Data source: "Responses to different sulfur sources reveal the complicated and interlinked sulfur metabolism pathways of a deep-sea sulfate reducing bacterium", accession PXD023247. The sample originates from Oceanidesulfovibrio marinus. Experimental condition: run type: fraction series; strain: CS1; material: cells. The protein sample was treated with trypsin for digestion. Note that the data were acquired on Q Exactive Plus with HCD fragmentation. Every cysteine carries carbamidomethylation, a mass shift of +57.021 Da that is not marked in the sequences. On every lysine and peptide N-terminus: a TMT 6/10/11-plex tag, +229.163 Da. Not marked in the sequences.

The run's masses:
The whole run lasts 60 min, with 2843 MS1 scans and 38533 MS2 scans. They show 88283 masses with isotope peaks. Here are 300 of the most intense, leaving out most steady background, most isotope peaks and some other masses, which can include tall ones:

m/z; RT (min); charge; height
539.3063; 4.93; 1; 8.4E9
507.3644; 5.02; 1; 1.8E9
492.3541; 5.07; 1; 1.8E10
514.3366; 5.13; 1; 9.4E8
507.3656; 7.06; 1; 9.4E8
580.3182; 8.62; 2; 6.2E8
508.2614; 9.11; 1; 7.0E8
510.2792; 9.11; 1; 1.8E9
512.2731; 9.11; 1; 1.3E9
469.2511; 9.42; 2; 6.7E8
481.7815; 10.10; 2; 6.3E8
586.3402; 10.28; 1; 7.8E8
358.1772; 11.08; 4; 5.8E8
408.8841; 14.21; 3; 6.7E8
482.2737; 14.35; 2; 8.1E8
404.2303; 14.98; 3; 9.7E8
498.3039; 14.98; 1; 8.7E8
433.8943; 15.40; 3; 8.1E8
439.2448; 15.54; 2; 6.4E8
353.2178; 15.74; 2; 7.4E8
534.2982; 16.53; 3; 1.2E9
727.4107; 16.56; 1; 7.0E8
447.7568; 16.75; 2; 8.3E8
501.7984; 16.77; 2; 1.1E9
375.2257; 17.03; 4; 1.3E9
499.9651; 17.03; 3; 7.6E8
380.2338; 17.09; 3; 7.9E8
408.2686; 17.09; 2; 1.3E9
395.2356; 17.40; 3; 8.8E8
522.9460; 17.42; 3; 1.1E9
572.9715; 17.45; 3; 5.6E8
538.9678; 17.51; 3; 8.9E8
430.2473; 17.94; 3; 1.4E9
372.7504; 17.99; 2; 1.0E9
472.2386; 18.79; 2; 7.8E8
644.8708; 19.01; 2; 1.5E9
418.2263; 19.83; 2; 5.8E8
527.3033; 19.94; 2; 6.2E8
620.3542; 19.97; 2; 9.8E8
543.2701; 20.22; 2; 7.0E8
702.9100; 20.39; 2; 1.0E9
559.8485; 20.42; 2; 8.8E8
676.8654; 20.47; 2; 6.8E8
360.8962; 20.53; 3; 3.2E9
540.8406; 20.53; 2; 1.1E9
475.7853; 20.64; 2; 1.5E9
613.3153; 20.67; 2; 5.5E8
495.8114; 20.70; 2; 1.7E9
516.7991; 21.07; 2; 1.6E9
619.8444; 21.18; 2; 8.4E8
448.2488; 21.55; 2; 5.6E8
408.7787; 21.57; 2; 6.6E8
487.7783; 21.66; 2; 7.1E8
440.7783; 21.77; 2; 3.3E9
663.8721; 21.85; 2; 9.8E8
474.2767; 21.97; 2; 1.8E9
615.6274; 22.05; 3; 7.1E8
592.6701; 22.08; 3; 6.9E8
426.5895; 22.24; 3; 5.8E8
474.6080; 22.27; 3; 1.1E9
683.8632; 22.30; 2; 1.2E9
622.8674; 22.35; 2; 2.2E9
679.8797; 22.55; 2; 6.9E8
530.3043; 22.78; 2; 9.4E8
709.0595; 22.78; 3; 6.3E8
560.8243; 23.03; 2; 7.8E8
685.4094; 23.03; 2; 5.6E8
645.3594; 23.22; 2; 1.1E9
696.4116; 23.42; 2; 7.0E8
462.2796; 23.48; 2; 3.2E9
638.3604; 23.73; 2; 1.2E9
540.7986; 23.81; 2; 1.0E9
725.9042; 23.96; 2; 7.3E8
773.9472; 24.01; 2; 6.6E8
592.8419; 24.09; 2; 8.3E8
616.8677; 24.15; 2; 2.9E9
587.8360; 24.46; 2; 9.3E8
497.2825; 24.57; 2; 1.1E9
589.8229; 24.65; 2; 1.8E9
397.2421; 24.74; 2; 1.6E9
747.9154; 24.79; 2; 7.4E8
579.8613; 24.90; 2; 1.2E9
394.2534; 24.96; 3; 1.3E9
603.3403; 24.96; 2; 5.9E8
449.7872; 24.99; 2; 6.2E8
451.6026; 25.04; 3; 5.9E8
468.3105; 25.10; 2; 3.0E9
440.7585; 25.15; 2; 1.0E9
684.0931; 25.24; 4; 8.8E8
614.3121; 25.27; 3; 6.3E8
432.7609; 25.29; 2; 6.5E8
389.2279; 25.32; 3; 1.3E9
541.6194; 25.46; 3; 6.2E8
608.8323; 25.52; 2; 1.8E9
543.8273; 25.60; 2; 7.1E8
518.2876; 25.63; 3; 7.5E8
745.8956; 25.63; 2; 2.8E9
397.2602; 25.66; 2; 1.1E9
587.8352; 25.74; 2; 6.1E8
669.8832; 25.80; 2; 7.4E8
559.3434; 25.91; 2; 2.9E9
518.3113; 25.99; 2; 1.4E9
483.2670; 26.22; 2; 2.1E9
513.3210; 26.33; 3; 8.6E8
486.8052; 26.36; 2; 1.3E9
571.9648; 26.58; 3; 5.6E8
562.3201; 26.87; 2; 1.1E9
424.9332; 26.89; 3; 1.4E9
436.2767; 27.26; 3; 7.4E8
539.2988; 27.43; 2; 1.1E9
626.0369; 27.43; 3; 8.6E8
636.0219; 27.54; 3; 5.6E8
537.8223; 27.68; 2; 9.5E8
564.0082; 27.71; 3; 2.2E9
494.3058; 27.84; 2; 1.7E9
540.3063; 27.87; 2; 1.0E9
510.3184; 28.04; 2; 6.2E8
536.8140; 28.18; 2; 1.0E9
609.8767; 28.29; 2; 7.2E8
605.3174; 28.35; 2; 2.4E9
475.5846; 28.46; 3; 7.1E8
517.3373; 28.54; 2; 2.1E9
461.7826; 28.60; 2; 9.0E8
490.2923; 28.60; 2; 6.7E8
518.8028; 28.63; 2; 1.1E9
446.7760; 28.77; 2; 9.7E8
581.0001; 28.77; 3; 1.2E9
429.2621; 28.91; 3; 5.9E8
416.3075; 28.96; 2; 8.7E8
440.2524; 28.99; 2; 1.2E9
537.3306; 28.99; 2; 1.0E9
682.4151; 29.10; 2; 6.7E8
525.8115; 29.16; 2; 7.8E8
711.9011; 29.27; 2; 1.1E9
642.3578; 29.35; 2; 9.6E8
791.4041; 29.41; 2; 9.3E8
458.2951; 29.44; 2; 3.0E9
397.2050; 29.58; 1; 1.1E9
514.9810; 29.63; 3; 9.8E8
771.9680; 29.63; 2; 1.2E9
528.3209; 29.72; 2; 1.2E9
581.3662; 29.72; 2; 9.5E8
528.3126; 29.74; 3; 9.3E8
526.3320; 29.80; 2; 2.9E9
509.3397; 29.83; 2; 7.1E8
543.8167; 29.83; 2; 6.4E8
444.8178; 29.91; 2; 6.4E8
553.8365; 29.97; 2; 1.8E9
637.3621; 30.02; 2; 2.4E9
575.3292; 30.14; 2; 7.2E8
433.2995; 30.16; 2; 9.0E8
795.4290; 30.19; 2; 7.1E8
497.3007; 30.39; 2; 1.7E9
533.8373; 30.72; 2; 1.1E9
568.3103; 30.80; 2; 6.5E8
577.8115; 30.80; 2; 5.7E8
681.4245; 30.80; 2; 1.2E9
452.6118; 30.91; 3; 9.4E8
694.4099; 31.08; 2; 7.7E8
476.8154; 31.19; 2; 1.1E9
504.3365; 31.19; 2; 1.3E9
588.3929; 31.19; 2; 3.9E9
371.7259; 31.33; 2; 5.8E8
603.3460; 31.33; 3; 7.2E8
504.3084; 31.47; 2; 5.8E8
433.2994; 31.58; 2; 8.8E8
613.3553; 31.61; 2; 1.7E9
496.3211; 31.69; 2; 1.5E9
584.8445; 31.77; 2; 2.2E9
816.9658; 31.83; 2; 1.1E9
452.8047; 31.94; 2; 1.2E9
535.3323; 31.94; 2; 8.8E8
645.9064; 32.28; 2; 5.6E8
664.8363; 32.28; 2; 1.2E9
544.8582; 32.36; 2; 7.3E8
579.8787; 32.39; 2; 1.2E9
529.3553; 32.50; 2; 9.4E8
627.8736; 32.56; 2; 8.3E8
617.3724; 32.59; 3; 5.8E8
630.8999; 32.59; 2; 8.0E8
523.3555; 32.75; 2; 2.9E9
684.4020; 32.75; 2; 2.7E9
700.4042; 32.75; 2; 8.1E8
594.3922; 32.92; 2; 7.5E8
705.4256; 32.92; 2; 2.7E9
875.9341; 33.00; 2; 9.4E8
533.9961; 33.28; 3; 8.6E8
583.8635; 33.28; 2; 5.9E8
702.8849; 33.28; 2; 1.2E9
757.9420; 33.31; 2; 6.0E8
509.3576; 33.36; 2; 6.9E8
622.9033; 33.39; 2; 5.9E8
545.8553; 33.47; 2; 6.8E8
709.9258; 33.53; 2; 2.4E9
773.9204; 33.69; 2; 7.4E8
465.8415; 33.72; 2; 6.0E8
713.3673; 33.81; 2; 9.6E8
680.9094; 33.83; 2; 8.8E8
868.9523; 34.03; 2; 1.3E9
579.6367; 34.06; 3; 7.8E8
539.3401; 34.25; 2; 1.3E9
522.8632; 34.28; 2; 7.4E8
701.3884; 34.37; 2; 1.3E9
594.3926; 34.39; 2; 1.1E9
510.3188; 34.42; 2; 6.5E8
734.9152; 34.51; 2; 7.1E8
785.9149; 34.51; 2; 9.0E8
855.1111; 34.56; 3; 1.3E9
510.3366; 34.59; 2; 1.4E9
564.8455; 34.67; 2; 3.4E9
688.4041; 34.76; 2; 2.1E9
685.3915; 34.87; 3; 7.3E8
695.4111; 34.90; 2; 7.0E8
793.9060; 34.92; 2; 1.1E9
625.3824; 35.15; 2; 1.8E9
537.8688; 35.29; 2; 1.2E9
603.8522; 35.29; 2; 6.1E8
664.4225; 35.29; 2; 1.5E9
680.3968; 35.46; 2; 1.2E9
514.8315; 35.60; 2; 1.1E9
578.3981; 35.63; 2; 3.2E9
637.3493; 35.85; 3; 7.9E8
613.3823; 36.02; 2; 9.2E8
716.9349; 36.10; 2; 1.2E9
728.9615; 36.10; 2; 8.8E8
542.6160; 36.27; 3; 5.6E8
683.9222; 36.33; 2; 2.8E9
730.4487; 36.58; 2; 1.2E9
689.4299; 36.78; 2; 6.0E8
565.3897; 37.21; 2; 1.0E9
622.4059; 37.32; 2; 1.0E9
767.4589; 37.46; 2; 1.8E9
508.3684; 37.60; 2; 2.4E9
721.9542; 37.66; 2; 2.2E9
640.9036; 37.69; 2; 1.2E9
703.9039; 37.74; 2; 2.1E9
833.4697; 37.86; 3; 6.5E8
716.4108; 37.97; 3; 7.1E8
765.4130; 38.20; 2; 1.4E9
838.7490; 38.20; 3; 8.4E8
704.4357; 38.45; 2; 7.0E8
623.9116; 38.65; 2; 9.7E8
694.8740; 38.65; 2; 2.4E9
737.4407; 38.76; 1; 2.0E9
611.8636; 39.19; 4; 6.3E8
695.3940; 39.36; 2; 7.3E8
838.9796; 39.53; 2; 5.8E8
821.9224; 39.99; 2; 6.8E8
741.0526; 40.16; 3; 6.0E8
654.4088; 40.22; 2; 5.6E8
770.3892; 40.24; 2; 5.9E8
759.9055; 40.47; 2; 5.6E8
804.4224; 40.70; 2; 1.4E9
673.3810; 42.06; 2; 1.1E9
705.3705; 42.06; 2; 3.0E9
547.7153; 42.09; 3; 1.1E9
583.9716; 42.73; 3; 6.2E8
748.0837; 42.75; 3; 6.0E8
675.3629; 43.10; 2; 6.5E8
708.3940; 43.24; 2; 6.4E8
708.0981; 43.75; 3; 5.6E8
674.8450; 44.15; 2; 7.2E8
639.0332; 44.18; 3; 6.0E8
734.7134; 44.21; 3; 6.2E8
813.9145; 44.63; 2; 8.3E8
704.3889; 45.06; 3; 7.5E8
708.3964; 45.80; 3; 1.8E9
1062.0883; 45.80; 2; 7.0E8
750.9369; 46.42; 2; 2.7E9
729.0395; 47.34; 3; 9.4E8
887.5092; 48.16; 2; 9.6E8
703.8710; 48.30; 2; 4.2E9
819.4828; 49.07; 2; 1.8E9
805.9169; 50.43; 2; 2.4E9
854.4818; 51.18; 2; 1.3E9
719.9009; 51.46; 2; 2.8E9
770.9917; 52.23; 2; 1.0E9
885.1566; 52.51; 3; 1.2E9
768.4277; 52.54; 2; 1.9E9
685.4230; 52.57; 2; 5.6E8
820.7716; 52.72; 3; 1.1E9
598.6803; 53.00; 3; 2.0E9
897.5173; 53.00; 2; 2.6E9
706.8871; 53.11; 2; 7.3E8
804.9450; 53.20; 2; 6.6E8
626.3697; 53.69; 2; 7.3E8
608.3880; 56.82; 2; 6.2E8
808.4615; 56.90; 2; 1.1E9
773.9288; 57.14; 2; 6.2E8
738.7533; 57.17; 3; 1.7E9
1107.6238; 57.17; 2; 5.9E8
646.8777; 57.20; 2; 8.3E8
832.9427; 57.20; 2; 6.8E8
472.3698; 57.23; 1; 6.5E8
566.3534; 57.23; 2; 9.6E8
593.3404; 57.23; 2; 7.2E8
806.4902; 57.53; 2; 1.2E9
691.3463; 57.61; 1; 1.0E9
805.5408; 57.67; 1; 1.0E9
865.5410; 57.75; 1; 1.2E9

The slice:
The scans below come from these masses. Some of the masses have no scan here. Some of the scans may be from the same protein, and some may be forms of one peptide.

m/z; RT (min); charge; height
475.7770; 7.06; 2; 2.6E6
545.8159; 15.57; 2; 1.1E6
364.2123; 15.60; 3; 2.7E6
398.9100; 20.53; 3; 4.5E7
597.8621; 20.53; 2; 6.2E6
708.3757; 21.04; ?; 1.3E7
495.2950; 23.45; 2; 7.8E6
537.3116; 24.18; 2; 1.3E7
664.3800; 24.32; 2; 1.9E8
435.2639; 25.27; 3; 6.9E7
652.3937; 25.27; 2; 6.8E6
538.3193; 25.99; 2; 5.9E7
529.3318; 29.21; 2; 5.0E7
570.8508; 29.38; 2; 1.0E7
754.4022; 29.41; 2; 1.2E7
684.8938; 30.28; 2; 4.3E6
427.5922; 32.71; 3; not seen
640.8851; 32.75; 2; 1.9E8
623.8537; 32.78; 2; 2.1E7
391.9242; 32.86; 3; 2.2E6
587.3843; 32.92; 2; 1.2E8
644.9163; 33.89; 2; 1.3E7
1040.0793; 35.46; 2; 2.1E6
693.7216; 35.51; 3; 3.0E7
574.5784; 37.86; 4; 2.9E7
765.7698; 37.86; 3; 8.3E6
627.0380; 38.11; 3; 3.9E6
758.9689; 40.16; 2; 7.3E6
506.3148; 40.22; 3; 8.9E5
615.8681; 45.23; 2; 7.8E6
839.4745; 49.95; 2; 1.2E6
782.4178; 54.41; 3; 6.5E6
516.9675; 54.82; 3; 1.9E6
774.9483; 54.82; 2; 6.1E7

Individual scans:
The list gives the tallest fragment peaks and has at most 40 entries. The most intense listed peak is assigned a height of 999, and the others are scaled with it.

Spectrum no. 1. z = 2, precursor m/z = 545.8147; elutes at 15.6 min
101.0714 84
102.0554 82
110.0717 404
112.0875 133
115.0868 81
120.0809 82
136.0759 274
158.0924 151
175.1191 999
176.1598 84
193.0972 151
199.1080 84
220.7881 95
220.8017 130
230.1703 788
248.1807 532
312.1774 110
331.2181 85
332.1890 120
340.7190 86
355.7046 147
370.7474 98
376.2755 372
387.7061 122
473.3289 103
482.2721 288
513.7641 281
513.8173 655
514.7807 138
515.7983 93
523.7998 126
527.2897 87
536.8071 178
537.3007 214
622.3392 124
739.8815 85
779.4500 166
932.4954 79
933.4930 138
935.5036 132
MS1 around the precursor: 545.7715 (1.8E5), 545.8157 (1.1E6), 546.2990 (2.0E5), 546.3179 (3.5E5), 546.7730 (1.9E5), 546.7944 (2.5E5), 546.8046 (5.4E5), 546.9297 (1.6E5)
Match: TTFISHR
Confidence in the match: 85%
Next best: none of these (15%)
Interpreted peaks: imm. H at 110.07, imm. R-NH3 at 112.09, imm. F at 120.08, y(1)-NH3 at 158.09, y(1) at 175.12, cleaved tag at 230.17, y(2) at 312.18, b(1) at 331.22, p-H2O++ at 536.81, p-NH3++ at 537.30, b(5) at 779.45

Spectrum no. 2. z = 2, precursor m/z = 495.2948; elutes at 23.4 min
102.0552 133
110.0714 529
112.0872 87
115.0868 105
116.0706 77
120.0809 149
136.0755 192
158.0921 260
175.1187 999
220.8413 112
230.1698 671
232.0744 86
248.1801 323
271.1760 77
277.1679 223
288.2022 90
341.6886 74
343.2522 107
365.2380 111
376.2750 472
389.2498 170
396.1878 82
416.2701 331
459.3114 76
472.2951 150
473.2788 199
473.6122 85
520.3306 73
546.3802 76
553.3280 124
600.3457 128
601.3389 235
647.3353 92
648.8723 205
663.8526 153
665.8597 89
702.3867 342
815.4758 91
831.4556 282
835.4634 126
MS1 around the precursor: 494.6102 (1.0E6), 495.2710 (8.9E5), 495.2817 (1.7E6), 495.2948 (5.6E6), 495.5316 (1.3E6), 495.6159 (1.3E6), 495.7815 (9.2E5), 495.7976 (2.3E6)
Match: not identified

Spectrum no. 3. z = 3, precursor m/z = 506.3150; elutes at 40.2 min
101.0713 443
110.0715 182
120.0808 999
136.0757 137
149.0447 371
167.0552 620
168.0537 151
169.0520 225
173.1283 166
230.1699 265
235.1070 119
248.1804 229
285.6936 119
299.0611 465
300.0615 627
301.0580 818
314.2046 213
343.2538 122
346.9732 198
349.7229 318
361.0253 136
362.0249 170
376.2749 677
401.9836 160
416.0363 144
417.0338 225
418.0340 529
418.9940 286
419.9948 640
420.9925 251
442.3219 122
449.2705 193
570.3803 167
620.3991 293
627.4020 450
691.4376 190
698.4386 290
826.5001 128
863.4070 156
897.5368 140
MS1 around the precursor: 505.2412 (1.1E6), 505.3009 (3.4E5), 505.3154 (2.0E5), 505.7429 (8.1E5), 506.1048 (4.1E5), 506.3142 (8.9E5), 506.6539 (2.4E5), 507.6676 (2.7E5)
Match: IVQGAQALMK
Confidence in the match: 99%
Interpreted peaks: imm. Q at 101.07, cleaved tag at 230.17, b(1) at 343.25, y(1) at 376.27, b(2) at 442.32, b(3) at 570.38, y(3) at 620.40, b(4) at 627.40, y(4) at 691.44, b(5) at 698.44, b(6) at 826.50, b(7) at 897.54

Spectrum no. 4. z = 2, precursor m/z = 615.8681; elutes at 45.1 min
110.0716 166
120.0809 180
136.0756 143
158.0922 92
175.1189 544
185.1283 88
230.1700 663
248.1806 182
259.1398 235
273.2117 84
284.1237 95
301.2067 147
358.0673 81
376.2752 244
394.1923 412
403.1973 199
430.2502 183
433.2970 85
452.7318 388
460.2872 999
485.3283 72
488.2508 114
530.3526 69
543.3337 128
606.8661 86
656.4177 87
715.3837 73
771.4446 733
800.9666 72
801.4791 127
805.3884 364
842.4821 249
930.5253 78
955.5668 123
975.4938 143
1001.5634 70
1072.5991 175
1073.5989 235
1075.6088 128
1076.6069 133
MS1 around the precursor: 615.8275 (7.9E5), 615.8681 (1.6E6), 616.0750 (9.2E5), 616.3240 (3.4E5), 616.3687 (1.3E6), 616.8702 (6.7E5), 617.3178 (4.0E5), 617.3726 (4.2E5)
Match: AELLDALTR
Confidence in the match: 99%
Interpreted peaks: y(1)-NH3 at 158.09, y(1) at 175.12, int AL at 185.13, cleaved tag at 230.17, y(2)-NH3 at 259.14, a(1) at 273.21, b(1) at 301.21, b(2) at 430.25, y(4) at 460.29, b(3) at 543.33, p-H2O++ at 606.87, b(4) at 656.42, b(5) at 771.44, y(7) at 801.48, b(6) at 842.48, y(8) at 930.53, b(7) at 955.57

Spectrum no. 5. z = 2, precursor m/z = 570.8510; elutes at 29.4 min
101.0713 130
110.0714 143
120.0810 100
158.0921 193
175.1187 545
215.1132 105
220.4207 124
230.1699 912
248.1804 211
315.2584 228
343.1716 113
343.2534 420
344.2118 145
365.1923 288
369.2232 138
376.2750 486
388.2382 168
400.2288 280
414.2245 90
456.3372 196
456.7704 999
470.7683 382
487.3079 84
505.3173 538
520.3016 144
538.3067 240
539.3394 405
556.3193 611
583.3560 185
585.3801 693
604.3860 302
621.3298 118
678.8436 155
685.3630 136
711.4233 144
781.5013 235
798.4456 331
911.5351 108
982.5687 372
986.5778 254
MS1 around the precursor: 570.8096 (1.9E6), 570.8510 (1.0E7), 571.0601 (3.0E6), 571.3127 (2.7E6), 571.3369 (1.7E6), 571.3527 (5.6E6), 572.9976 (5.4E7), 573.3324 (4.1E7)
Match: LLEPVQGR
Confidence in the match: 99%
Interpreted peaks: imm. Q at 101.07, y(1)-NH3 at 158.09, y(1) at 175.12, y(2)-NH3 at 215.11, cleaved tag at 230.17, a(1) at 315.26, y(3)-NH3 at 343.17, b(1) at 343.25, b(2) at 456.34, y(5) at 556.32, b(3) at 585.38, y(6) at 685.36, b(5) at 781.50, y(7) at 798.45

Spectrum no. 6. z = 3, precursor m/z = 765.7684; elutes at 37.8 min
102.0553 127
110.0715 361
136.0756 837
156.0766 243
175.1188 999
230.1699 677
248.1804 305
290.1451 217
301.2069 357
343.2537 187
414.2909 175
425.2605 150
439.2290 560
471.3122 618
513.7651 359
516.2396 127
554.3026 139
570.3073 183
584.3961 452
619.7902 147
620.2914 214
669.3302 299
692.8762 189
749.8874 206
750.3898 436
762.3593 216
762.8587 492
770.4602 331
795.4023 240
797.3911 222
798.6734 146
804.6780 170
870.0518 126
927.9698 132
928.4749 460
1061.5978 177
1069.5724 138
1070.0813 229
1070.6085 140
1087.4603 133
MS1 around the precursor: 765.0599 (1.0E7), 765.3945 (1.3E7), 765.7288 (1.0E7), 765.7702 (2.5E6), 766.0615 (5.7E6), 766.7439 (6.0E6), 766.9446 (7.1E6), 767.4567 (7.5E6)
Match: LQHTEMGLLLGKPEDR
Confidence in the match: 90%
Interpreted peaks: imm. E at 102.06, imm. H at 110.07, y(1) at 175.12, cleaved tag at 230.17, y(2) at 290.15, b(1) at 343.25, b(2) at 471.31, b(7)++ at 513.77, y(4) at 516.24, b(8)++ at 570.31

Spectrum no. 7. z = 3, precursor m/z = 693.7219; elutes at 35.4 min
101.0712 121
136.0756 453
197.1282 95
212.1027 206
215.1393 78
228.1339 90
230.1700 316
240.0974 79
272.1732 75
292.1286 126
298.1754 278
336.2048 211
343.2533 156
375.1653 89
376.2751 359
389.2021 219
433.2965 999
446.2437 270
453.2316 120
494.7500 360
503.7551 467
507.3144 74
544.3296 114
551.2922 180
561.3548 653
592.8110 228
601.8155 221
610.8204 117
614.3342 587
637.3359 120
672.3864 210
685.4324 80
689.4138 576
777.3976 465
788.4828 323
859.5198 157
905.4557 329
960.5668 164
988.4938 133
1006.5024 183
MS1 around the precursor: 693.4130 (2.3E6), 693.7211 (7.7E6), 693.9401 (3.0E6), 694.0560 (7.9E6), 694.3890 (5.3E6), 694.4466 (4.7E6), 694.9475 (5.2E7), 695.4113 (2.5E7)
Match: TDPAYQTLTAVQQGK
Confidence in the match: 99%
Interpreted peaks: imm. Q at 101.07, imm. Y at 136.08, int TL-H2O at 197.13, int TL at 215.14, int VQ at 228.13, cleaved tag at 230.17, int YQ at 292.13, y(1) at 376.28, y(2) at 433.30, b(2) at 446.24, y(3)-NH3 at 544.33, y(3) at 561.35, b(4) at 614.33, y(4)-NH3 at 672.39, y(4) at 689.41, b(5) at 777.40, y(5) at 788.48, y(6) at 859.52, b(6) at 905.46, y(7) at 960.57, b(7)-H2O at 988.49, b(7) at 1006.50

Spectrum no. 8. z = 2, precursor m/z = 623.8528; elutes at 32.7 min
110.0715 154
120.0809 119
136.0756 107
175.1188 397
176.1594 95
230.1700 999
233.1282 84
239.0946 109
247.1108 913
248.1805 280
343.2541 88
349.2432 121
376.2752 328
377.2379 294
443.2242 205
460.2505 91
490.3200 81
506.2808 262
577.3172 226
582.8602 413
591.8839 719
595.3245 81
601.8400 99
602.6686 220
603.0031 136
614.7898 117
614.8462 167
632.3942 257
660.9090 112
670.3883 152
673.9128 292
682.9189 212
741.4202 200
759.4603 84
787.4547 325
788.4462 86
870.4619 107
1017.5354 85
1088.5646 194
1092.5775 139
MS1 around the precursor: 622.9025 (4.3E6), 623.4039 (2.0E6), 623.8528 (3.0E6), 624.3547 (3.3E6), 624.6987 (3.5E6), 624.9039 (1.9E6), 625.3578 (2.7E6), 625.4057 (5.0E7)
Match: FEAPLPTSR
Confidence in the match: 99%
Interpreted peaks: imm. F at 120.08, y(1) at 175.12, cleaved tag at 230.17, a(1) at 349.24, b(1) at 377.24, y(4)-NH3 at 443.22, y(4) at 460.25, b(2) at 506.28, b(3) at 577.32, p-H2O++ at 614.85, y(6) at 670.39, y(7) at 741.42, a(5) at 759.46, b(5) at 787.45, y(8) at 870.46

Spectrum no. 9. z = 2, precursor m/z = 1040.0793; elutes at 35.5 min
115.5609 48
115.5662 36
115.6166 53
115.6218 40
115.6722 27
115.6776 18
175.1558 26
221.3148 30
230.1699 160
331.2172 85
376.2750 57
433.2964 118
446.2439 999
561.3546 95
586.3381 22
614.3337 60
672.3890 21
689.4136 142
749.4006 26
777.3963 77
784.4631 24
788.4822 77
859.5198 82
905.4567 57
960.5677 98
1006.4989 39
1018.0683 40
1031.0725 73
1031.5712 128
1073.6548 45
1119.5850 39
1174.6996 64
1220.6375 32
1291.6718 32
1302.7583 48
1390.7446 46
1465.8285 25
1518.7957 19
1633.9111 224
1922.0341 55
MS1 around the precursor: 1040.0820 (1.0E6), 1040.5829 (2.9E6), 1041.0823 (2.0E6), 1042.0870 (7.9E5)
Same neutral mass as scan 7, at another charge and at about the same time. Recurring here: scan 7's b(7), y(1), y(2), y(3), y(4), y(5), y(6) and y(7).
Match: TDPAYQTLTAVQQGK
Confidence in the match: 99%
Interpreted peaks: cleaved tag at 230.17, b(1) at 331.22, y(1) at 376.28, y(2) at 433.30, b(2) at 446.24, y(3) at 561.35, a(4) at 586.34, b(4) at 614.33, y(4)-NH3 at 672.39, y(4) at 689.41, a(5) at 749.40, b(5) at 777.40, y(5) at 788.48, y(6) at 859.52, b(6) at 905.46, y(7) at 960.57, b(7) at 1006.50, p-H2O++ at 1031.07, p-NH3++ at 1031.57, y(8) at 1073.65, b(8) at 1119.59, y(9) at 1174.70, b(9) at 1220.64, b(10) at 1291.67, y(10) at 1302.76, b(11) at 1390.74, y(11) at 1465.83, b(12) at 1518.80, y(13) at 1633.91

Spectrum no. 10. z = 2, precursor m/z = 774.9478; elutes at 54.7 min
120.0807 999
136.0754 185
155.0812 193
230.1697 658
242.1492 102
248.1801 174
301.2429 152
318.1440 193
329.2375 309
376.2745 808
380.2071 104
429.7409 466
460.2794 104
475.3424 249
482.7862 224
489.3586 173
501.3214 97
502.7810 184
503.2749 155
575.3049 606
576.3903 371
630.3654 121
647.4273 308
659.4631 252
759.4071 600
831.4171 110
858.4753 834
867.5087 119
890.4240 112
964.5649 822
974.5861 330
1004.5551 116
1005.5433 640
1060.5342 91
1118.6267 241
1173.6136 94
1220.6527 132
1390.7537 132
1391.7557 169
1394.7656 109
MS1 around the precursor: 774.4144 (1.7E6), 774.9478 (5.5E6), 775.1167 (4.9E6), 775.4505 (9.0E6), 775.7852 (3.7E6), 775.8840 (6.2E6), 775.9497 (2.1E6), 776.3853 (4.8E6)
Match: VMDWEGLLK
Confidence in the match: 99%
Interpreted peaks: cleaved tag at 230.17, a(1) at 301.24, b(1) at 329.24, y(1) at 376.27, b(2) at 460.28, y(2) at 489.36, b(3) at 575.30, y(4) at 659.46, b(5) at 890.42, y(6) at 974.59, b(7) at 1060.53, b(8) at 1173.61, y(8) at 1220.65
Probable second peptide in the scan: ATVEEVFLLQPGYATVK [z=3] - y(2) at 475.34, b(3) at 501.32, y(3) at 576.39, b(4) at 630.37, y(4) at 647.43, b(5) at 759.41, b(6) at 858.48, y(6) at 867.51, y(7) at 964.56, b(7) at 1005.54, b(8) at 1118.63

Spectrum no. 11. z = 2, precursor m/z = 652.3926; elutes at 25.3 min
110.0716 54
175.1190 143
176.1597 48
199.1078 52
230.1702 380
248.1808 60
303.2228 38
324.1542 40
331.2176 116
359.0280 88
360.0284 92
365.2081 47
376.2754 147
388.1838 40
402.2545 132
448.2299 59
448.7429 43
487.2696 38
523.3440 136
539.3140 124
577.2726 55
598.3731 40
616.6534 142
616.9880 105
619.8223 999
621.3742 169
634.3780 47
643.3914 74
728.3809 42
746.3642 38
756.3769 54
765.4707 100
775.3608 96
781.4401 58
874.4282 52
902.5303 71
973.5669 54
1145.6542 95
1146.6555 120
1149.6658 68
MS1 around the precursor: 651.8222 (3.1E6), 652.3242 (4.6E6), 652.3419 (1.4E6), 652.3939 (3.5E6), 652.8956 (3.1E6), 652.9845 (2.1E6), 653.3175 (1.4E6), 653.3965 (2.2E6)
Match: TAHLEFK
Confidence in the match: 99%
Interpreted peaks: imm. H at 110.07, cleaved tag at 230.17, a(1) at 303.22, b(1) at 331.22, y(1) at 376.28, b(2) at 402.25, y(2) at 523.34, b(3) at 539.31, y(3)-H2O at 634.38, p-H2O++ at 643.39, y(4) at 765.47, b(5) at 781.44, y(5) at 902.53, y(6) at 973.57

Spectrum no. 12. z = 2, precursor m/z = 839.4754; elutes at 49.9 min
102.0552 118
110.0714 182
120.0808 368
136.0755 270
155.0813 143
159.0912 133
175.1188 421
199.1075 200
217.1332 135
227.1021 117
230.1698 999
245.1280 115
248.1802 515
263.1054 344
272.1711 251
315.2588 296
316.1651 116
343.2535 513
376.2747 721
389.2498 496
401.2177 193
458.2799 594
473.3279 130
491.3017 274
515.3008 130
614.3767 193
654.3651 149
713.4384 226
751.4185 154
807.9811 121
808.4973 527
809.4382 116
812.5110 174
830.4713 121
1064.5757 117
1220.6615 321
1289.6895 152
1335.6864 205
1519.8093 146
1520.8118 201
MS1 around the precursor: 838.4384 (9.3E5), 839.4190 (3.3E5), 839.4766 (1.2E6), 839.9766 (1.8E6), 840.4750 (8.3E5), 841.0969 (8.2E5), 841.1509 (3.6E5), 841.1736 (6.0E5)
Match: IDGVVVTFNDITR
Confidence in the match: 99%
Interpreted peaks: imm. F at 120.08, y(1) at 175.12, cleaved tag at 230.17, a(1) at 315.26, b(1) at 343.25, y(3) at 389.25, b(2) at 458.28, b(3) at 515.30, b(5) at 713.44, b(6) at 812.51, p-H2O++ at 830.47, y(9) at 1064.58, y(11) at 1220.66, b(10) at 1289.69, y(12) at 1335.69

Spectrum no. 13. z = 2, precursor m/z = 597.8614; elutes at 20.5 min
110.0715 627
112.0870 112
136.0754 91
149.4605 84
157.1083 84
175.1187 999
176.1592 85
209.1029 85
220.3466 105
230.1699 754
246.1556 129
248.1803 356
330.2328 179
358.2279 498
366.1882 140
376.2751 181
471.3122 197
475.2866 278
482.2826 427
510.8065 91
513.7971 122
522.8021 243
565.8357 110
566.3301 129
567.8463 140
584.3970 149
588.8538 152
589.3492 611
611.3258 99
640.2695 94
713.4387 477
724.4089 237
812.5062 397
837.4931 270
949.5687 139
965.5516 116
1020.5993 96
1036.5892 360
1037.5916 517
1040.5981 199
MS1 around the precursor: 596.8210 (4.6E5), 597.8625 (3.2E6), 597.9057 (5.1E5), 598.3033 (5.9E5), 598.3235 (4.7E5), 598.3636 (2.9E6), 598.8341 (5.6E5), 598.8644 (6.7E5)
Match: QILEVHAR
Confidence in the match: 99%
Interpreted peaks: imm. H at 110.07, imm. R-NH3 at 112.09, y(1)-H2O at 157.11, y(1) at 175.12, int HA at 209.10, cleaved tag at 230.17, y(2) at 246.16, a(1) at 330.23, b(1) at 358.23, y(3)-NH3 at 366.19, b(2) at 471.31, b(6)++ at 475.29, y(4) at 482.28, b(7)++ at 510.81, b(3) at 584.40, p-H2O++ at 588.85, p-NH3++ at 589.35, y(5) at 611.33, b(4) at 713.44, y(6) at 724.41, b(5) at 812.51, y(7) at 837.49, b(6) at 949.57, b(7) at 1020.60

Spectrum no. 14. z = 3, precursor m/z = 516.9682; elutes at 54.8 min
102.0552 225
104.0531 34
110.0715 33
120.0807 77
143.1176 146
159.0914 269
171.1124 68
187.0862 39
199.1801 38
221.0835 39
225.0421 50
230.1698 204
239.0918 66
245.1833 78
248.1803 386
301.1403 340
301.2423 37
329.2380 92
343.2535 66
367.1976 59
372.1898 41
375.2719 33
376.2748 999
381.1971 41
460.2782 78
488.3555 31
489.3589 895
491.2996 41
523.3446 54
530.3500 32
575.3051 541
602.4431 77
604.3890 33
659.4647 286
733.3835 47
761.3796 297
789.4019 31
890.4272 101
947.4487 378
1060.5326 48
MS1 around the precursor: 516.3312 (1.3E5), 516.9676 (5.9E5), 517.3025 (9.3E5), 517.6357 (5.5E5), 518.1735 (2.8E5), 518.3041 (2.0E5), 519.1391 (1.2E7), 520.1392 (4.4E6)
Same neutral mass as scan 10, in a different charge state and at about the same time. Recurring here: that scan's b(1), b(2), b(3), b(5), b(7), y(1), y(2) and y(4).
Match: VMDWEGLLK
Confidence in the match: 99%
Interpreted peaks: imm. E at 102.06, imm. M at 104.05, int GL-CO at 143.12, imm. W at 159.09, int GL at 171.11, cleaved tag at 230.17, y(2)++ at 245.18, a(1) at 301.24, b(1) at 329.24, y(1) at 376.27, b(2) at 460.28, y(2) at 489.36, b(3) at 575.31, y(3) at 602.44, y(4) at 659.46, b(4) at 761.38, b(5) at 890.43, b(6) at 947.45, b(7) at 1060.53

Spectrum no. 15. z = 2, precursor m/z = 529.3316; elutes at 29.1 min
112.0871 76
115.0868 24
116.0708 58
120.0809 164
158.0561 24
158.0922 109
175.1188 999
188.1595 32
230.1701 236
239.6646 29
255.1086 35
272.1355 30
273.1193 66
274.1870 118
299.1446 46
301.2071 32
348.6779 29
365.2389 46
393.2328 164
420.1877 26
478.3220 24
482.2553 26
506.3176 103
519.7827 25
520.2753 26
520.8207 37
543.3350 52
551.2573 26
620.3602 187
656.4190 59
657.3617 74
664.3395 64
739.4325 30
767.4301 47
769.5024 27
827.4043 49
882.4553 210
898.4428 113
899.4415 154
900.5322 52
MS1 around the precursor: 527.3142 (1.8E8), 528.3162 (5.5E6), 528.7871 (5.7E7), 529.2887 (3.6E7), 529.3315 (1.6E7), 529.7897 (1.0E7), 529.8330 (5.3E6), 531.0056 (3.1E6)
Match: AIEIINR
Confidence in the match: 98%
Interpreted peaks: imm. R-NH3 at 112.09, y(1)-NH3 at 158.09, y(1) at 175.12, cleaved tag at 230.17, y(2)-NH3 at 272.14, b(1) at 301.21, p-NH3++ at 520.82, b(3) at 543.34, b(4) at 656.42, b(5) at 769.50

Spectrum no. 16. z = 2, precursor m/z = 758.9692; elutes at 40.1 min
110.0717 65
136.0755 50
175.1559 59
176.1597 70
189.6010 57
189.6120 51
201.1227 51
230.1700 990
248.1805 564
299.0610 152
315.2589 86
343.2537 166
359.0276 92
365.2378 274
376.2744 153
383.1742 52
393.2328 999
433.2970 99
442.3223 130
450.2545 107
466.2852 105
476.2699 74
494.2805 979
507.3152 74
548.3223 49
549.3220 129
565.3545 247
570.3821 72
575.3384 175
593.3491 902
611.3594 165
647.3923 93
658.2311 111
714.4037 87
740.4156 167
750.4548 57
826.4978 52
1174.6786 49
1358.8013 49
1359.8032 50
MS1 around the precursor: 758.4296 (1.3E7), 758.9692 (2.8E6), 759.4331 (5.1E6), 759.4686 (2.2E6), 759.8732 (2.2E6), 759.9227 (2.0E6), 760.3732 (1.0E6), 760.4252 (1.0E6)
The same neutral mass as scan 3, in a different charge state and at about the same time. Recurring here: that scan's b(1), b(2), b(3), b(6) and y(1).
Match: IVQGAQALMK
Confidence in the match: 90%
Interpreted peaks: cleaved tag at 230.17, a(1) at 315.26, b(1) at 343.25, y(1) at 376.27, b(2) at 442.32, y(2) at 507.32, b(3) at 570.38, p-NH3++ at 750.45, b(6) at 826.50, y(9) at 1174.68

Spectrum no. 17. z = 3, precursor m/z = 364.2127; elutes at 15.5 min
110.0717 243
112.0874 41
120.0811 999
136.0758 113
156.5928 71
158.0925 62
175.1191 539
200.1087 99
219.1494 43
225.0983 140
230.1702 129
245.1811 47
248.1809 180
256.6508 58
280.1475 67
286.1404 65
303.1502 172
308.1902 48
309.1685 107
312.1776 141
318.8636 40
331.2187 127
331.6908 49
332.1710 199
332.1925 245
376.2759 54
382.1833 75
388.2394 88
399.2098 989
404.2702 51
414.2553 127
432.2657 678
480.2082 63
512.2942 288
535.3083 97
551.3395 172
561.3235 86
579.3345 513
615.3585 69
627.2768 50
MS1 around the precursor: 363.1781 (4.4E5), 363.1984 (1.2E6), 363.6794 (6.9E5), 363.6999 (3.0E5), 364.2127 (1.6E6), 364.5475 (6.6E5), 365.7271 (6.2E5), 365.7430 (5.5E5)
Same neutral mass as scan 1, in a different charge state and at about the same time. Recurring here: that scan's b(1), y(1) and y(2).
Match: TTFISHR
Confidence in the match: 99%
Interpreted peaks: imm. H at 110.07, imm. R-NH3 at 112.09, imm. F at 120.08, y(2)++ at 156.59, y(1)-NH3 at 158.09, y(1) at 175.12, y(3)++ at 200.11, int SH at 225.10, cleaved tag at 230.17, y(4)++ at 256.65, y(2) at 312.18, b(1) at 331.22, y(3)-NH3 at 382.18, y(3) at 399.21, a(2) at 404.27, b(2)-H2O at 414.26, b(2) at 432.27, y(4) at 512.29, a(3) at 551.34, b(3)-H2O at 561.32, b(3) at 579.33

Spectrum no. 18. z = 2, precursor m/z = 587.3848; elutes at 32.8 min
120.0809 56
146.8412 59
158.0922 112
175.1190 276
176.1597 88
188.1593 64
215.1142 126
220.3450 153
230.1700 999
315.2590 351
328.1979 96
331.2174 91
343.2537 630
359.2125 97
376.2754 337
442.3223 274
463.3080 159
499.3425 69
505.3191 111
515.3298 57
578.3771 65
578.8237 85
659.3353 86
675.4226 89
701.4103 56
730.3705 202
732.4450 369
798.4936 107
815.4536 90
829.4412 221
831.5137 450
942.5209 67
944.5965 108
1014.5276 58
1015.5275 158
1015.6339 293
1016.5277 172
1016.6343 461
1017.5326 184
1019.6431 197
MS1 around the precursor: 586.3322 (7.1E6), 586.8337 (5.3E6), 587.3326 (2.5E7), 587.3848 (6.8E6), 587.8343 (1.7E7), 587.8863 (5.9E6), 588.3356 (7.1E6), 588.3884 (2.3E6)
Match: IVGGLEK
Confidence in the match: 99%
Interpreted peaks: cleaved tag at 230.17, a(1) at 315.26, b(1) at 343.25, y(1) at 376.28, b(2) at 442.32, b(3) at 499.34, y(2) at 505.32, p-H2O++ at 578.38, y(4) at 675.42, y(5) at 732.45, b(6) at 798.49, y(6) at 831.51
Probable second peptide in the scan: ENWAVLGR [z=2] - y(1) at 175.12, y(5) at 515.33, b(3) at 659.34, y(6) at 701.41, b(4) at 730.37, y(7) at 815.45, b(5) at 829.44, b(6) at 942.52

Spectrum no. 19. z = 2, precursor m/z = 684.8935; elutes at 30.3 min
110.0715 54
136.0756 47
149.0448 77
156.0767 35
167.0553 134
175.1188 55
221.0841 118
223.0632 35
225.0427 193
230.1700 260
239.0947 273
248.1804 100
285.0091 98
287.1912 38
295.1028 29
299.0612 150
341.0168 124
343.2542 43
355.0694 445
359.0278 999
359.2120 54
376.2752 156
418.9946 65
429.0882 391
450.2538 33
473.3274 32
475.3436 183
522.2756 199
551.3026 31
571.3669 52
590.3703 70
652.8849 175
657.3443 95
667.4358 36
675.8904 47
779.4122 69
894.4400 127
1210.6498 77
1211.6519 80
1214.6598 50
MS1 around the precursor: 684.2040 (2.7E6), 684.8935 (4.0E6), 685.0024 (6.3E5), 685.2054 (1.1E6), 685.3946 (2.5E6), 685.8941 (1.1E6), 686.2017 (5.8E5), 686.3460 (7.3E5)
Match: GYTLDDVK
Confidence in the match: 99%
Interpreted peaks: imm. Y at 136.08, cleaved tag at 230.17, b(1) at 287.19, y(1) at 376.28, b(2) at 450.25, y(2) at 475.34, b(3) at 551.30, y(3) at 590.37, p-H2O++ at 675.89, b(5) at 779.41, b(6) at 894.44

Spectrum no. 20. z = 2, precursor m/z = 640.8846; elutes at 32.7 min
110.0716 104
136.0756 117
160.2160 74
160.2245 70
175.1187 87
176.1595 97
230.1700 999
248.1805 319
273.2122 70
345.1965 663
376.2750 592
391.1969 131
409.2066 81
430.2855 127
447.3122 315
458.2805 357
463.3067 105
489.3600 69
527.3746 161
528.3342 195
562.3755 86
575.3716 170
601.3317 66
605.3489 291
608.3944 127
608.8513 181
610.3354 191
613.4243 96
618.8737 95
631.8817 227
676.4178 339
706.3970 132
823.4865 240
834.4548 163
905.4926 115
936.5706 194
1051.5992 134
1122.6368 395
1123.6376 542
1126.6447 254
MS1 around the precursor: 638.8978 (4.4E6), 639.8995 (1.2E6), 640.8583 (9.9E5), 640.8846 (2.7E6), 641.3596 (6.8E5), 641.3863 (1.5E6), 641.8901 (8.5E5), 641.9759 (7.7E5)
Match: DLFTQAK
Confidence in the match: 99%
Interpreted peaks: cleaved tag at 230.17, b(1) at 345.20, y(1) at 376.28, a(2) at 430.29, y(2) at 447.31, b(2) at 458.28, y(3) at 575.37, b(3) at 605.35, p-H2O++ at 631.88, y(4) at 676.42, b(4) at 706.40, y(5) at 823.49, b(5) at 834.45, b(6) at 905.49, y(6) at 936.57

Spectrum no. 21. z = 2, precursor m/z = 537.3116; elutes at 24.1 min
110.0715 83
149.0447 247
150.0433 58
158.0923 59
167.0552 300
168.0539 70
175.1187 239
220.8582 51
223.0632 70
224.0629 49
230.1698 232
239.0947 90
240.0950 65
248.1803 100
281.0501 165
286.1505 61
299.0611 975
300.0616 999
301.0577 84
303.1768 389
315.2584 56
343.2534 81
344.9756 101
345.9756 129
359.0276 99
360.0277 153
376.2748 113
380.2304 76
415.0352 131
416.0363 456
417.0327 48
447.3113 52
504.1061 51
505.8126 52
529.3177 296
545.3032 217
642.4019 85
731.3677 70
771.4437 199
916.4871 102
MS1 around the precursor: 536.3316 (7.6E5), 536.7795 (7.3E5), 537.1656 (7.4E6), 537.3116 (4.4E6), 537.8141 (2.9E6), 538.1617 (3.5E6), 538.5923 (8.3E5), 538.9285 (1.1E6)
Match: IADLEQR
Confidence in the match: 98%
Interpreted peaks: y(1)-NH3 at 158.09, y(1) at 175.12, cleaved tag at 230.17, y(2)-NH3 at 286.15, y(2) at 303.18, a(1) at 315.26, b(1) at 343.25, b(3) at 529.32, y(4) at 545.30, b(4) at 642.40, y(6) at 731.37, b(5) at 771.44

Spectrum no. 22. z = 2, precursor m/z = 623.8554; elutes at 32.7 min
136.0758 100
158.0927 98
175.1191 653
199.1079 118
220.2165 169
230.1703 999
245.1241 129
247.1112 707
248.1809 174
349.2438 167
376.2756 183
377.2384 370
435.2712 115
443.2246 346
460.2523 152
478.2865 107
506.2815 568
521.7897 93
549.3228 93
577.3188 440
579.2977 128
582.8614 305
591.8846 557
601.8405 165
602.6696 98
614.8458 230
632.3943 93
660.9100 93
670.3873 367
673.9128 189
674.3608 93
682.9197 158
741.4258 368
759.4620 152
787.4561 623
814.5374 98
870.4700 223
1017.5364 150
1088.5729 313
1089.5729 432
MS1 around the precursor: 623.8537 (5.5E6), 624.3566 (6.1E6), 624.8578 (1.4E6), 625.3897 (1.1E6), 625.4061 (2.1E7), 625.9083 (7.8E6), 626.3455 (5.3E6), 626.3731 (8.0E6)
The same precursor as scan 8 and at about the same time. Recurring here: that scan's b(2), b(3), b(5), y(1), y(4), y(6), y(7) and y(8).
Match: FEAPLPTSR
Confidence in the match: 99%
Interpreted peaks: y(1)-NH3 at 158.09, y(1) at 175.12, int PT at 199.11, cleaved tag at 230.17, y(2)-NH3 at 245.12, a(1) at 349.24, b(1) at 377.24, y(4)-NH3 at 443.22, y(4) at 460.25, a(2) at 478.29, b(2) at 506.28, a(3) at 549.32, b(3) at 577.32, p-H2O++ at 614.85, y(6) at 670.39, y(7) at 741.43, a(5) at 759.46, b(5) at 787.46, y(8) at 870.47

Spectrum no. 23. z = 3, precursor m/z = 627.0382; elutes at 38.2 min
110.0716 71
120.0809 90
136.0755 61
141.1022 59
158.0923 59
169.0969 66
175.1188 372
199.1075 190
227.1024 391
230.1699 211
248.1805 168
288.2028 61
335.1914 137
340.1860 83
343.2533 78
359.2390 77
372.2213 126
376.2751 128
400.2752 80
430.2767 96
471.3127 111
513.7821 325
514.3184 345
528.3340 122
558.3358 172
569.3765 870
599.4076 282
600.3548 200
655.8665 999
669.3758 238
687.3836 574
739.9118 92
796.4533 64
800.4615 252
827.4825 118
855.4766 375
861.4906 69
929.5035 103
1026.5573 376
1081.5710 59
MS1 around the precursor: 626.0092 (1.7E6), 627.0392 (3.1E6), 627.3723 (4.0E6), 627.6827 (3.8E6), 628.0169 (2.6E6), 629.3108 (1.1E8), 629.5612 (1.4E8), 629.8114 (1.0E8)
Match: AATNRPEILDPALLR
Confidence in the match: 75%
Next best: none of these (25%)
Interpreted peaks: y(1)-NH3 at 158.09, y(1) at 175.12, cleaved tag at 230.17, y(2) at 288.20, int PEI at 340.19, b(5)++ at 372.22, y(5) at 569.38, b(10)++ at 655.87, b(12)++ at 739.91, b(13)++ at 796.45

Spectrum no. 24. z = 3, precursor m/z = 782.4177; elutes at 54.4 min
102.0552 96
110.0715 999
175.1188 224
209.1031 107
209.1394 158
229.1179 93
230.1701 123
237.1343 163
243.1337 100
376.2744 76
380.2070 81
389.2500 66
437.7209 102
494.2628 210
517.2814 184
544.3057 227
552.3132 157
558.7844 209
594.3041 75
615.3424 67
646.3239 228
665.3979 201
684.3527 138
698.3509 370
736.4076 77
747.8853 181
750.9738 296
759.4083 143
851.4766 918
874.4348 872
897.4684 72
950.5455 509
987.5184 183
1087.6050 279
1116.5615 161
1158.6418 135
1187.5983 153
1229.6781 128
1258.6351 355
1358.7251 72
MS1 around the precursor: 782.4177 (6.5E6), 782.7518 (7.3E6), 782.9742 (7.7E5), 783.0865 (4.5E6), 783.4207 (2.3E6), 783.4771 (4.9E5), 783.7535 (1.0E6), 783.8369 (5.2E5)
Match: unidentified

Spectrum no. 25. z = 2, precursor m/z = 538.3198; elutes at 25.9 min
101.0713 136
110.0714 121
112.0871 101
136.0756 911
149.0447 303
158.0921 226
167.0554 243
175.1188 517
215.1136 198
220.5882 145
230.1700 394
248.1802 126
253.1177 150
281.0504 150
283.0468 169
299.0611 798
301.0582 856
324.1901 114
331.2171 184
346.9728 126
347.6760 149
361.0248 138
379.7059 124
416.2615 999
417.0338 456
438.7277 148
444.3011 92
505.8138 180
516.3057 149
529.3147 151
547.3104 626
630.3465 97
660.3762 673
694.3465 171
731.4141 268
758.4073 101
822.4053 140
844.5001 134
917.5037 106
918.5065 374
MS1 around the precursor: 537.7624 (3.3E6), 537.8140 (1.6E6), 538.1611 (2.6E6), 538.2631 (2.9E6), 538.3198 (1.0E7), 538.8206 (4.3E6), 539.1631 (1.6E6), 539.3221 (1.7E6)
Match: TITDALGR
Confidence in the match: 99%
Interpreted peaks: imm. R-NH3 at 112.09, y(1)-NH3 at 158.09, y(1) at 175.12, y(2)-NH3 at 215.11, cleaved tag at 230.17, b(1) at 331.22, y(4) at 416.26, b(2) at 444.30, p-H2O++ at 529.31, b(4) at 660.38, b(5) at 731.41, b(6) at 844.50

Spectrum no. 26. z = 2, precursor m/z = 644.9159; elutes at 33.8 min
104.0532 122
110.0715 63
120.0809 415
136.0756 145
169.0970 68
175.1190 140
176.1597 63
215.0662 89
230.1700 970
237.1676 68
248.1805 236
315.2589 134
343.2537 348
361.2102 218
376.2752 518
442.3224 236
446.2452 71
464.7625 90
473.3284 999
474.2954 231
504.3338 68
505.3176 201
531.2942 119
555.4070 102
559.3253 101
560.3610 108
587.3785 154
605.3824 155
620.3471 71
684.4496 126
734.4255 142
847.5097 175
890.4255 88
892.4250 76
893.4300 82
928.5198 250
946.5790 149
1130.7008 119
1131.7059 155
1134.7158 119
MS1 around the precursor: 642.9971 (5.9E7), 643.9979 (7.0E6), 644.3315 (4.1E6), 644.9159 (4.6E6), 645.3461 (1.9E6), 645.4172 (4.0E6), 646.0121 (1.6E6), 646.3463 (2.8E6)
Match: LVLETQK
Confidence in the match: 99%
Interpreted peaks: cleaved tag at 230.17, a(1) at 315.26, b(1) at 343.25, y(1) at 376.28, b(2) at 442.32, y(2) at 504.33, b(3) at 555.41, y(3) at 605.38, b(4) at 684.45, y(4) at 734.43, y(5) at 847.51, y(6) at 946.58

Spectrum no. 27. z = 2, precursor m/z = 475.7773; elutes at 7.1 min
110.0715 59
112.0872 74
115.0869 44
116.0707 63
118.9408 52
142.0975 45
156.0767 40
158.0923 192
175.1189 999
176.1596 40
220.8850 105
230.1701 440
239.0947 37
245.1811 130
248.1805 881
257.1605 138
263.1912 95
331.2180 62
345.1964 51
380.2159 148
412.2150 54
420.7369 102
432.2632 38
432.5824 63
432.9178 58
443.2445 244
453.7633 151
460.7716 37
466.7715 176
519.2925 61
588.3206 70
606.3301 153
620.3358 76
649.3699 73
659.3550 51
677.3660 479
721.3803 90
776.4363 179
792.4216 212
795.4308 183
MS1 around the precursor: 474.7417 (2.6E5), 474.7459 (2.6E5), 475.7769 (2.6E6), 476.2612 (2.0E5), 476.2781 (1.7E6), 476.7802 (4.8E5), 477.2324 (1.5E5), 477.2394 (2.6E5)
Match: TTSSAVR
Confidence in the match: 99%
Interpreted peaks: imm. R-NH3 at 112.09, y(1)-NH3 at 158.09, y(1) at 175.12, cleaved tag at 230.17, y(2)-NH3 at 257.16, b(1) at 331.22, b(2) at 432.26, p-H2O++ at 466.77, b(3) at 519.29, b(4)-H2O at 588.32, b(4) at 606.33, y(6) at 620.34, a(5) at 649.37, b(5)-H2O at 659.36, b(5) at 677.37, b(6) at 776.44

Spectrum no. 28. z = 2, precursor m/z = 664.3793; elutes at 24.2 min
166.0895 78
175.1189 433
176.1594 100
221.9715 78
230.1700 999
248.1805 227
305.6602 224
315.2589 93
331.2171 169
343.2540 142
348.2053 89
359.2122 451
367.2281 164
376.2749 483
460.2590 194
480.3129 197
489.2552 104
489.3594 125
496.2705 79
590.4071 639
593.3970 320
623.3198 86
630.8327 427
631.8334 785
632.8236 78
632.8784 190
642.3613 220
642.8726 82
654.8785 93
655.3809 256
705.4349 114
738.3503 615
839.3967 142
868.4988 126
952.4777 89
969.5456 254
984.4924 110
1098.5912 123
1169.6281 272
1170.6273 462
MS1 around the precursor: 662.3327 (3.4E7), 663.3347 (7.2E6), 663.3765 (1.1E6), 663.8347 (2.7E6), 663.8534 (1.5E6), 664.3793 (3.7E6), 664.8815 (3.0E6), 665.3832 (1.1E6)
Match: ETYDTLK
Confidence in the match: 99%
Interpreted peaks: cleaved tag at 230.17, a(1) at 331.22, b(1) at 359.21, y(1) at 376.27, b(2) at 460.26, y(2) at 489.36, y(3) at 590.41, b(3) at 623.32, y(4) at 705.43, b(4) at 738.35, b(5) at 839.40, y(5) at 868.50, b(6) at 952.48, y(6) at 969.55

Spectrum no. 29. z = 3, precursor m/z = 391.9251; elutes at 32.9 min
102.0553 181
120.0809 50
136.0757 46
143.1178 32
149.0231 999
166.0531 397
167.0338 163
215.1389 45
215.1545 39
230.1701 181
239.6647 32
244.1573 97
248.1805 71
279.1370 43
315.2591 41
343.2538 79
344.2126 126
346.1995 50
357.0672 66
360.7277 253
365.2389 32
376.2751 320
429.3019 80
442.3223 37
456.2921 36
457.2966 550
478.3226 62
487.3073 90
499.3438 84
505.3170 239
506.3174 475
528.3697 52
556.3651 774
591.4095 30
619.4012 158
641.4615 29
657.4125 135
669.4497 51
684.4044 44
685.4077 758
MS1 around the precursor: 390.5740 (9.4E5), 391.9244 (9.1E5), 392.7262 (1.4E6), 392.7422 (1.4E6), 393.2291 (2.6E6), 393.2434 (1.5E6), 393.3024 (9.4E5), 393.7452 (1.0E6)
Same neutral mass as scan 18, at another charge and at about the same time. Recurring here: that scan's b(1), b(2), b(3), y(1) and y(2).
Match: IVGGLEK
Confidence in the match: 99%
Interpreted peaks: imm. E at 102.06, cleaved tag at 230.17, y(2)-H2O++ at 244.16, a(1) at 315.26, b(1) at 343.25, y(1) at 376.28, b(2) at 442.32, y(2)-H2O at 487.31, b(3) at 499.34, y(2) at 505.32, a(4) at 528.37, b(4) at 556.37, y(4)-H2O at 657.41, b(5) at 669.45

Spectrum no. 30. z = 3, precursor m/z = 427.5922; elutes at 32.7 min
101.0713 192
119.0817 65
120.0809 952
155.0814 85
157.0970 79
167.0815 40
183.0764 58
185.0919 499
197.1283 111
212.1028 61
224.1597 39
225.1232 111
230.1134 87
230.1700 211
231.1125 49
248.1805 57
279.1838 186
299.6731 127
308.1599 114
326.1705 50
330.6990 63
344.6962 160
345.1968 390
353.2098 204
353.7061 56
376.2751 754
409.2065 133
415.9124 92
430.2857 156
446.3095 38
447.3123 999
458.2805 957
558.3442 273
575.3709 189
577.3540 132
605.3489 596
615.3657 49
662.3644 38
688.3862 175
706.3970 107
The same neutral mass as scan 20, at another charge and at about the same time. The peaks in common include that scan's b(1), b(2), b(3), b(4), y(1), y(2) and y(3).
Match: DLFTQAK
Confidence in the match: 99%
Interpreted peaks: imm. Q at 101.07, imm. F at 120.08, int TQ-H2O at 212.10, y(2)++ at 224.16, int TQ at 230.11, cleaved tag at 230.17, b(1) at 345.20, y(1) at 376.28, a(2) at 430.29, y(2) at 447.31, b(2) at 458.28, y(3)-NH3 at 558.34, y(3) at 575.37, a(3) at 577.35, b(3) at 605.35, b(4)-H2O at 688.39, b(4) at 706.40

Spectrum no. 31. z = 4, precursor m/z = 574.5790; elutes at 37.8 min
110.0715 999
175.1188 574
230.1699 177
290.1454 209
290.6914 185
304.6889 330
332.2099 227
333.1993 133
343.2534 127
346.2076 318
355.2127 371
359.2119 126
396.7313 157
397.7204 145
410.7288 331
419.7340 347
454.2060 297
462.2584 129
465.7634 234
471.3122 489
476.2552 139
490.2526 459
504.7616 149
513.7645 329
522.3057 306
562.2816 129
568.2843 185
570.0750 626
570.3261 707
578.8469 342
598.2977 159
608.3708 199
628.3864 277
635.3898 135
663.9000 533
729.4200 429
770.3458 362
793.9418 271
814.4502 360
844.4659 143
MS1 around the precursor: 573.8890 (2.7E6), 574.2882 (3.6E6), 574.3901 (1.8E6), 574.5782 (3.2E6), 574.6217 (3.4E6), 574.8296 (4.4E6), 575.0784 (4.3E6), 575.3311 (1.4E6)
The same neutral mass as scan 6, in a different charge state and at about the same time. Shared peaks include scan 6's b(1), b(2), b(7)++, y(1) and y(2).
Match: LQHTEMGLLLGKPEDR
Confidence in the match: 99%
Interpreted peaks: imm. H at 110.07, y(1) at 175.12, cleaved tag at 230.17, y(2) at 290.15, b(3)++ at 304.69, b(1) at 343.25, b(4)-H2O++ at 346.21, b(4)++ at 355.21, b(5)-H2O++ at 410.73, b(5)++ at 419.73, y(6)++ at 465.76, b(2) at 471.31, b(7)-H2O++ at 504.76, b(7)++ at 513.76, y(7)++ at 522.31, p-H2O++++ at 570.08, p-NH3++++ at 570.33, y(8)++ at 578.85, b(3) at 608.37, y(9)++ at 635.39, y(10)++ at 663.90, y(11)++ at 729.42, y(12)++ at 793.94, y(13)++ at 844.47

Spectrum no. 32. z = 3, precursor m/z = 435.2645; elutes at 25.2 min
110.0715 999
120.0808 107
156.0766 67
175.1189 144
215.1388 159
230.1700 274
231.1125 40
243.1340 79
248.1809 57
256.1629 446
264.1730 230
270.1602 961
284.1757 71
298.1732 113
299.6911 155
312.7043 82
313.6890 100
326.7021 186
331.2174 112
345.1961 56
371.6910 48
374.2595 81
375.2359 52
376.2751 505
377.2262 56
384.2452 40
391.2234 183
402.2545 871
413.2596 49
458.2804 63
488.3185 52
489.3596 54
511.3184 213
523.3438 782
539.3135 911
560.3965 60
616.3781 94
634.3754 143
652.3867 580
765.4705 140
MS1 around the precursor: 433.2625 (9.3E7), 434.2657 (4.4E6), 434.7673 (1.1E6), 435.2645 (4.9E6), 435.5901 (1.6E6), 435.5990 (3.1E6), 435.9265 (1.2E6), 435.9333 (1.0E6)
Same neutral mass as scan 11, in a different charge state and at about the same time. Shared peaks include that scan's b(1), b(2), b(3), y(1), y(2) and y(4).
Match: TAHLEFK
Confidence in the match: 99%
Interpreted peaks: imm. H at 110.07, imm. F at 120.08, int LE-CO at 215.14, cleaved tag at 230.17, int LE at 243.13, b(3)++ at 270.16, b(4)++ at 326.70, b(1) at 331.22, a(2) at 374.26, y(1) at 376.28, b(2)-H2O at 384.25, b(5)++ at 391.22, b(2) at 402.25, a(3) at 511.32, y(2) at 523.34, b(3) at 539.31, y(3)-H2O at 634.38, p++ at 652.39, y(4) at 765.47

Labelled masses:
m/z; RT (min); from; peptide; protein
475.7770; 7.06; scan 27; TTSSAVR; prfB
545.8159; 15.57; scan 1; TTFISHR; Glycerophosphoryl diester phosphodiesterase (A0A6P1ZHH1)
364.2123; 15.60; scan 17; TTFISHR; Glycerophosphoryl diester phosphodiesterase (A0A6P1ZHH1)
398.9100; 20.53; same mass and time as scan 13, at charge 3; QILEVHAR; ftsH
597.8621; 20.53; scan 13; QILEVHAR; ftsH
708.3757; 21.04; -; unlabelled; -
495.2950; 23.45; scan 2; unlabelled; -
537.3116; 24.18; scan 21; IADLEQR; Iron ABC transporter substrate-binding protein (A0ABX6NG08)
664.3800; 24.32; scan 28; ETYDTLK; Glycerophosphoryl diester phosphodiesterase (A0A6P1ZHH1)
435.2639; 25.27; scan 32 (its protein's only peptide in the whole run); TAHLEFK; secD (rests on one peptide)
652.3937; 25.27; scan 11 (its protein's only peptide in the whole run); TAHLEFK; secD (rests on one peptide)
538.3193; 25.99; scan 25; TITDALGR; Iron ABC transporter substrate-binding protein (A0ABX6NG08)
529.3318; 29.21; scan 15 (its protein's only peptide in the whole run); AIEIINR; STAS/SEC14 domain-containing protein (A0A6P1ZAW5) (rests on one peptide)
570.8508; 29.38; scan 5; LLEPVQGR; protein-glutamate O-methyltransferase (A0ABX6NM43)
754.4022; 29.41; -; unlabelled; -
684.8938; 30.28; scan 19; GYTLDDVK; Radical SAM protein (A0A6P1ZBI0)
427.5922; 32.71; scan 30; DLFTQAK; ftsH
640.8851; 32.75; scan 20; DLFTQAK; ftsH
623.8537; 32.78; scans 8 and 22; FEAPLPTSR; Radical SAM protein (A0A6P1ZBI0)
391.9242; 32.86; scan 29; IVGGLEK; ftsH
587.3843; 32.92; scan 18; IVGGLEK; ftsH
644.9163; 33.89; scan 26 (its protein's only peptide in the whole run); LVLETQK; PilZ domain-containing protein (A0A6P1ZEU0) (rests on one peptide)
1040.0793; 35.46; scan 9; TDPAYQTLTAVQQGK; Iron ABC transporter substrate-binding protein (A0ABX6NG08)
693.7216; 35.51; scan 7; TDPAYQTLTAVQQGK; Iron ABC transporter substrate-binding protein (A0ABX6NG08)
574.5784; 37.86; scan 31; LQHTEMGLLLGKPEDR; prfB
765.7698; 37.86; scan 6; LQHTEMGLLLGKPEDR; prfB
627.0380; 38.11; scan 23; AATNRPEILDPALLR (uncertain); ftsH, if the peptide is right
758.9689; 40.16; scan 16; IVQGAQALMK; Radical SAM protein (A0A6P1ZBI0)
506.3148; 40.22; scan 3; IVQGAQALMK; Radical SAM protein (A0A6P1ZBI0)
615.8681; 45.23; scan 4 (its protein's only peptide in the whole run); AELLDALTR; Sigma-54-dependent Fis family transcriptional regulator (A0A6P1ZEE8) (rests on one peptide)
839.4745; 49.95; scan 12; IDGVVVTFNDITR; protein-glutamate O-methyltransferase (A0ABX6NM43)
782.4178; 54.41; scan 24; unlabelled; -
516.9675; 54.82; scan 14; VMDWEGLLK; prfB
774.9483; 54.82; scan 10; VMDWEGLLK; prfB

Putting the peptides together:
- Scans 1, 17 and 28: 2 peptides of Glycerophosphoryl diester phosphodiesterase (DQK91_15225, A0A6P1ZHH1). These scans cover residues 2-8 and 142-148 of its 200 residues.
- Scans 3, 8, 16, 19 and 22: 3 peptides of Radical SAM protein (DQK91_18280, A0A6P1ZBI0). These scans cover residues 143-152, 183-191 and 318-325 of its 454 residues.
- Scans 5 and 12: 2 peptides of protein-glutamate O-methyltransferase (E8L03_18395, A0ABX6NM43). These scans cover residues 562-569 and 842-854 of its 1007 residues.
- Scans 6, 10, 14, 27 and 31: 3 peptides of Peptide chain release factor 2 (prfB, A0A6P1ZCF1). These scans cover residues 67-75, 110-125 and 256-262 of its 371 residues.
- Scans 7, 9, 21 and 25: 3 peptides of Iron ABC transporter substrate-binding protein (E8L03_11690, A0ABX6NG08). These scans cover residues 33-40, 190-196 and 287-301 of its 375 residues.
- Scans 13, 18, 20, 29 and 30: 3 peptides of ATP-dependent zinc metalloprotease FtsH (ftsH, A0A6P1ZDY7). These scans cover residues 258-264, 352-359 and 415-421 of its 652 residues. Scan 23 may belong here too.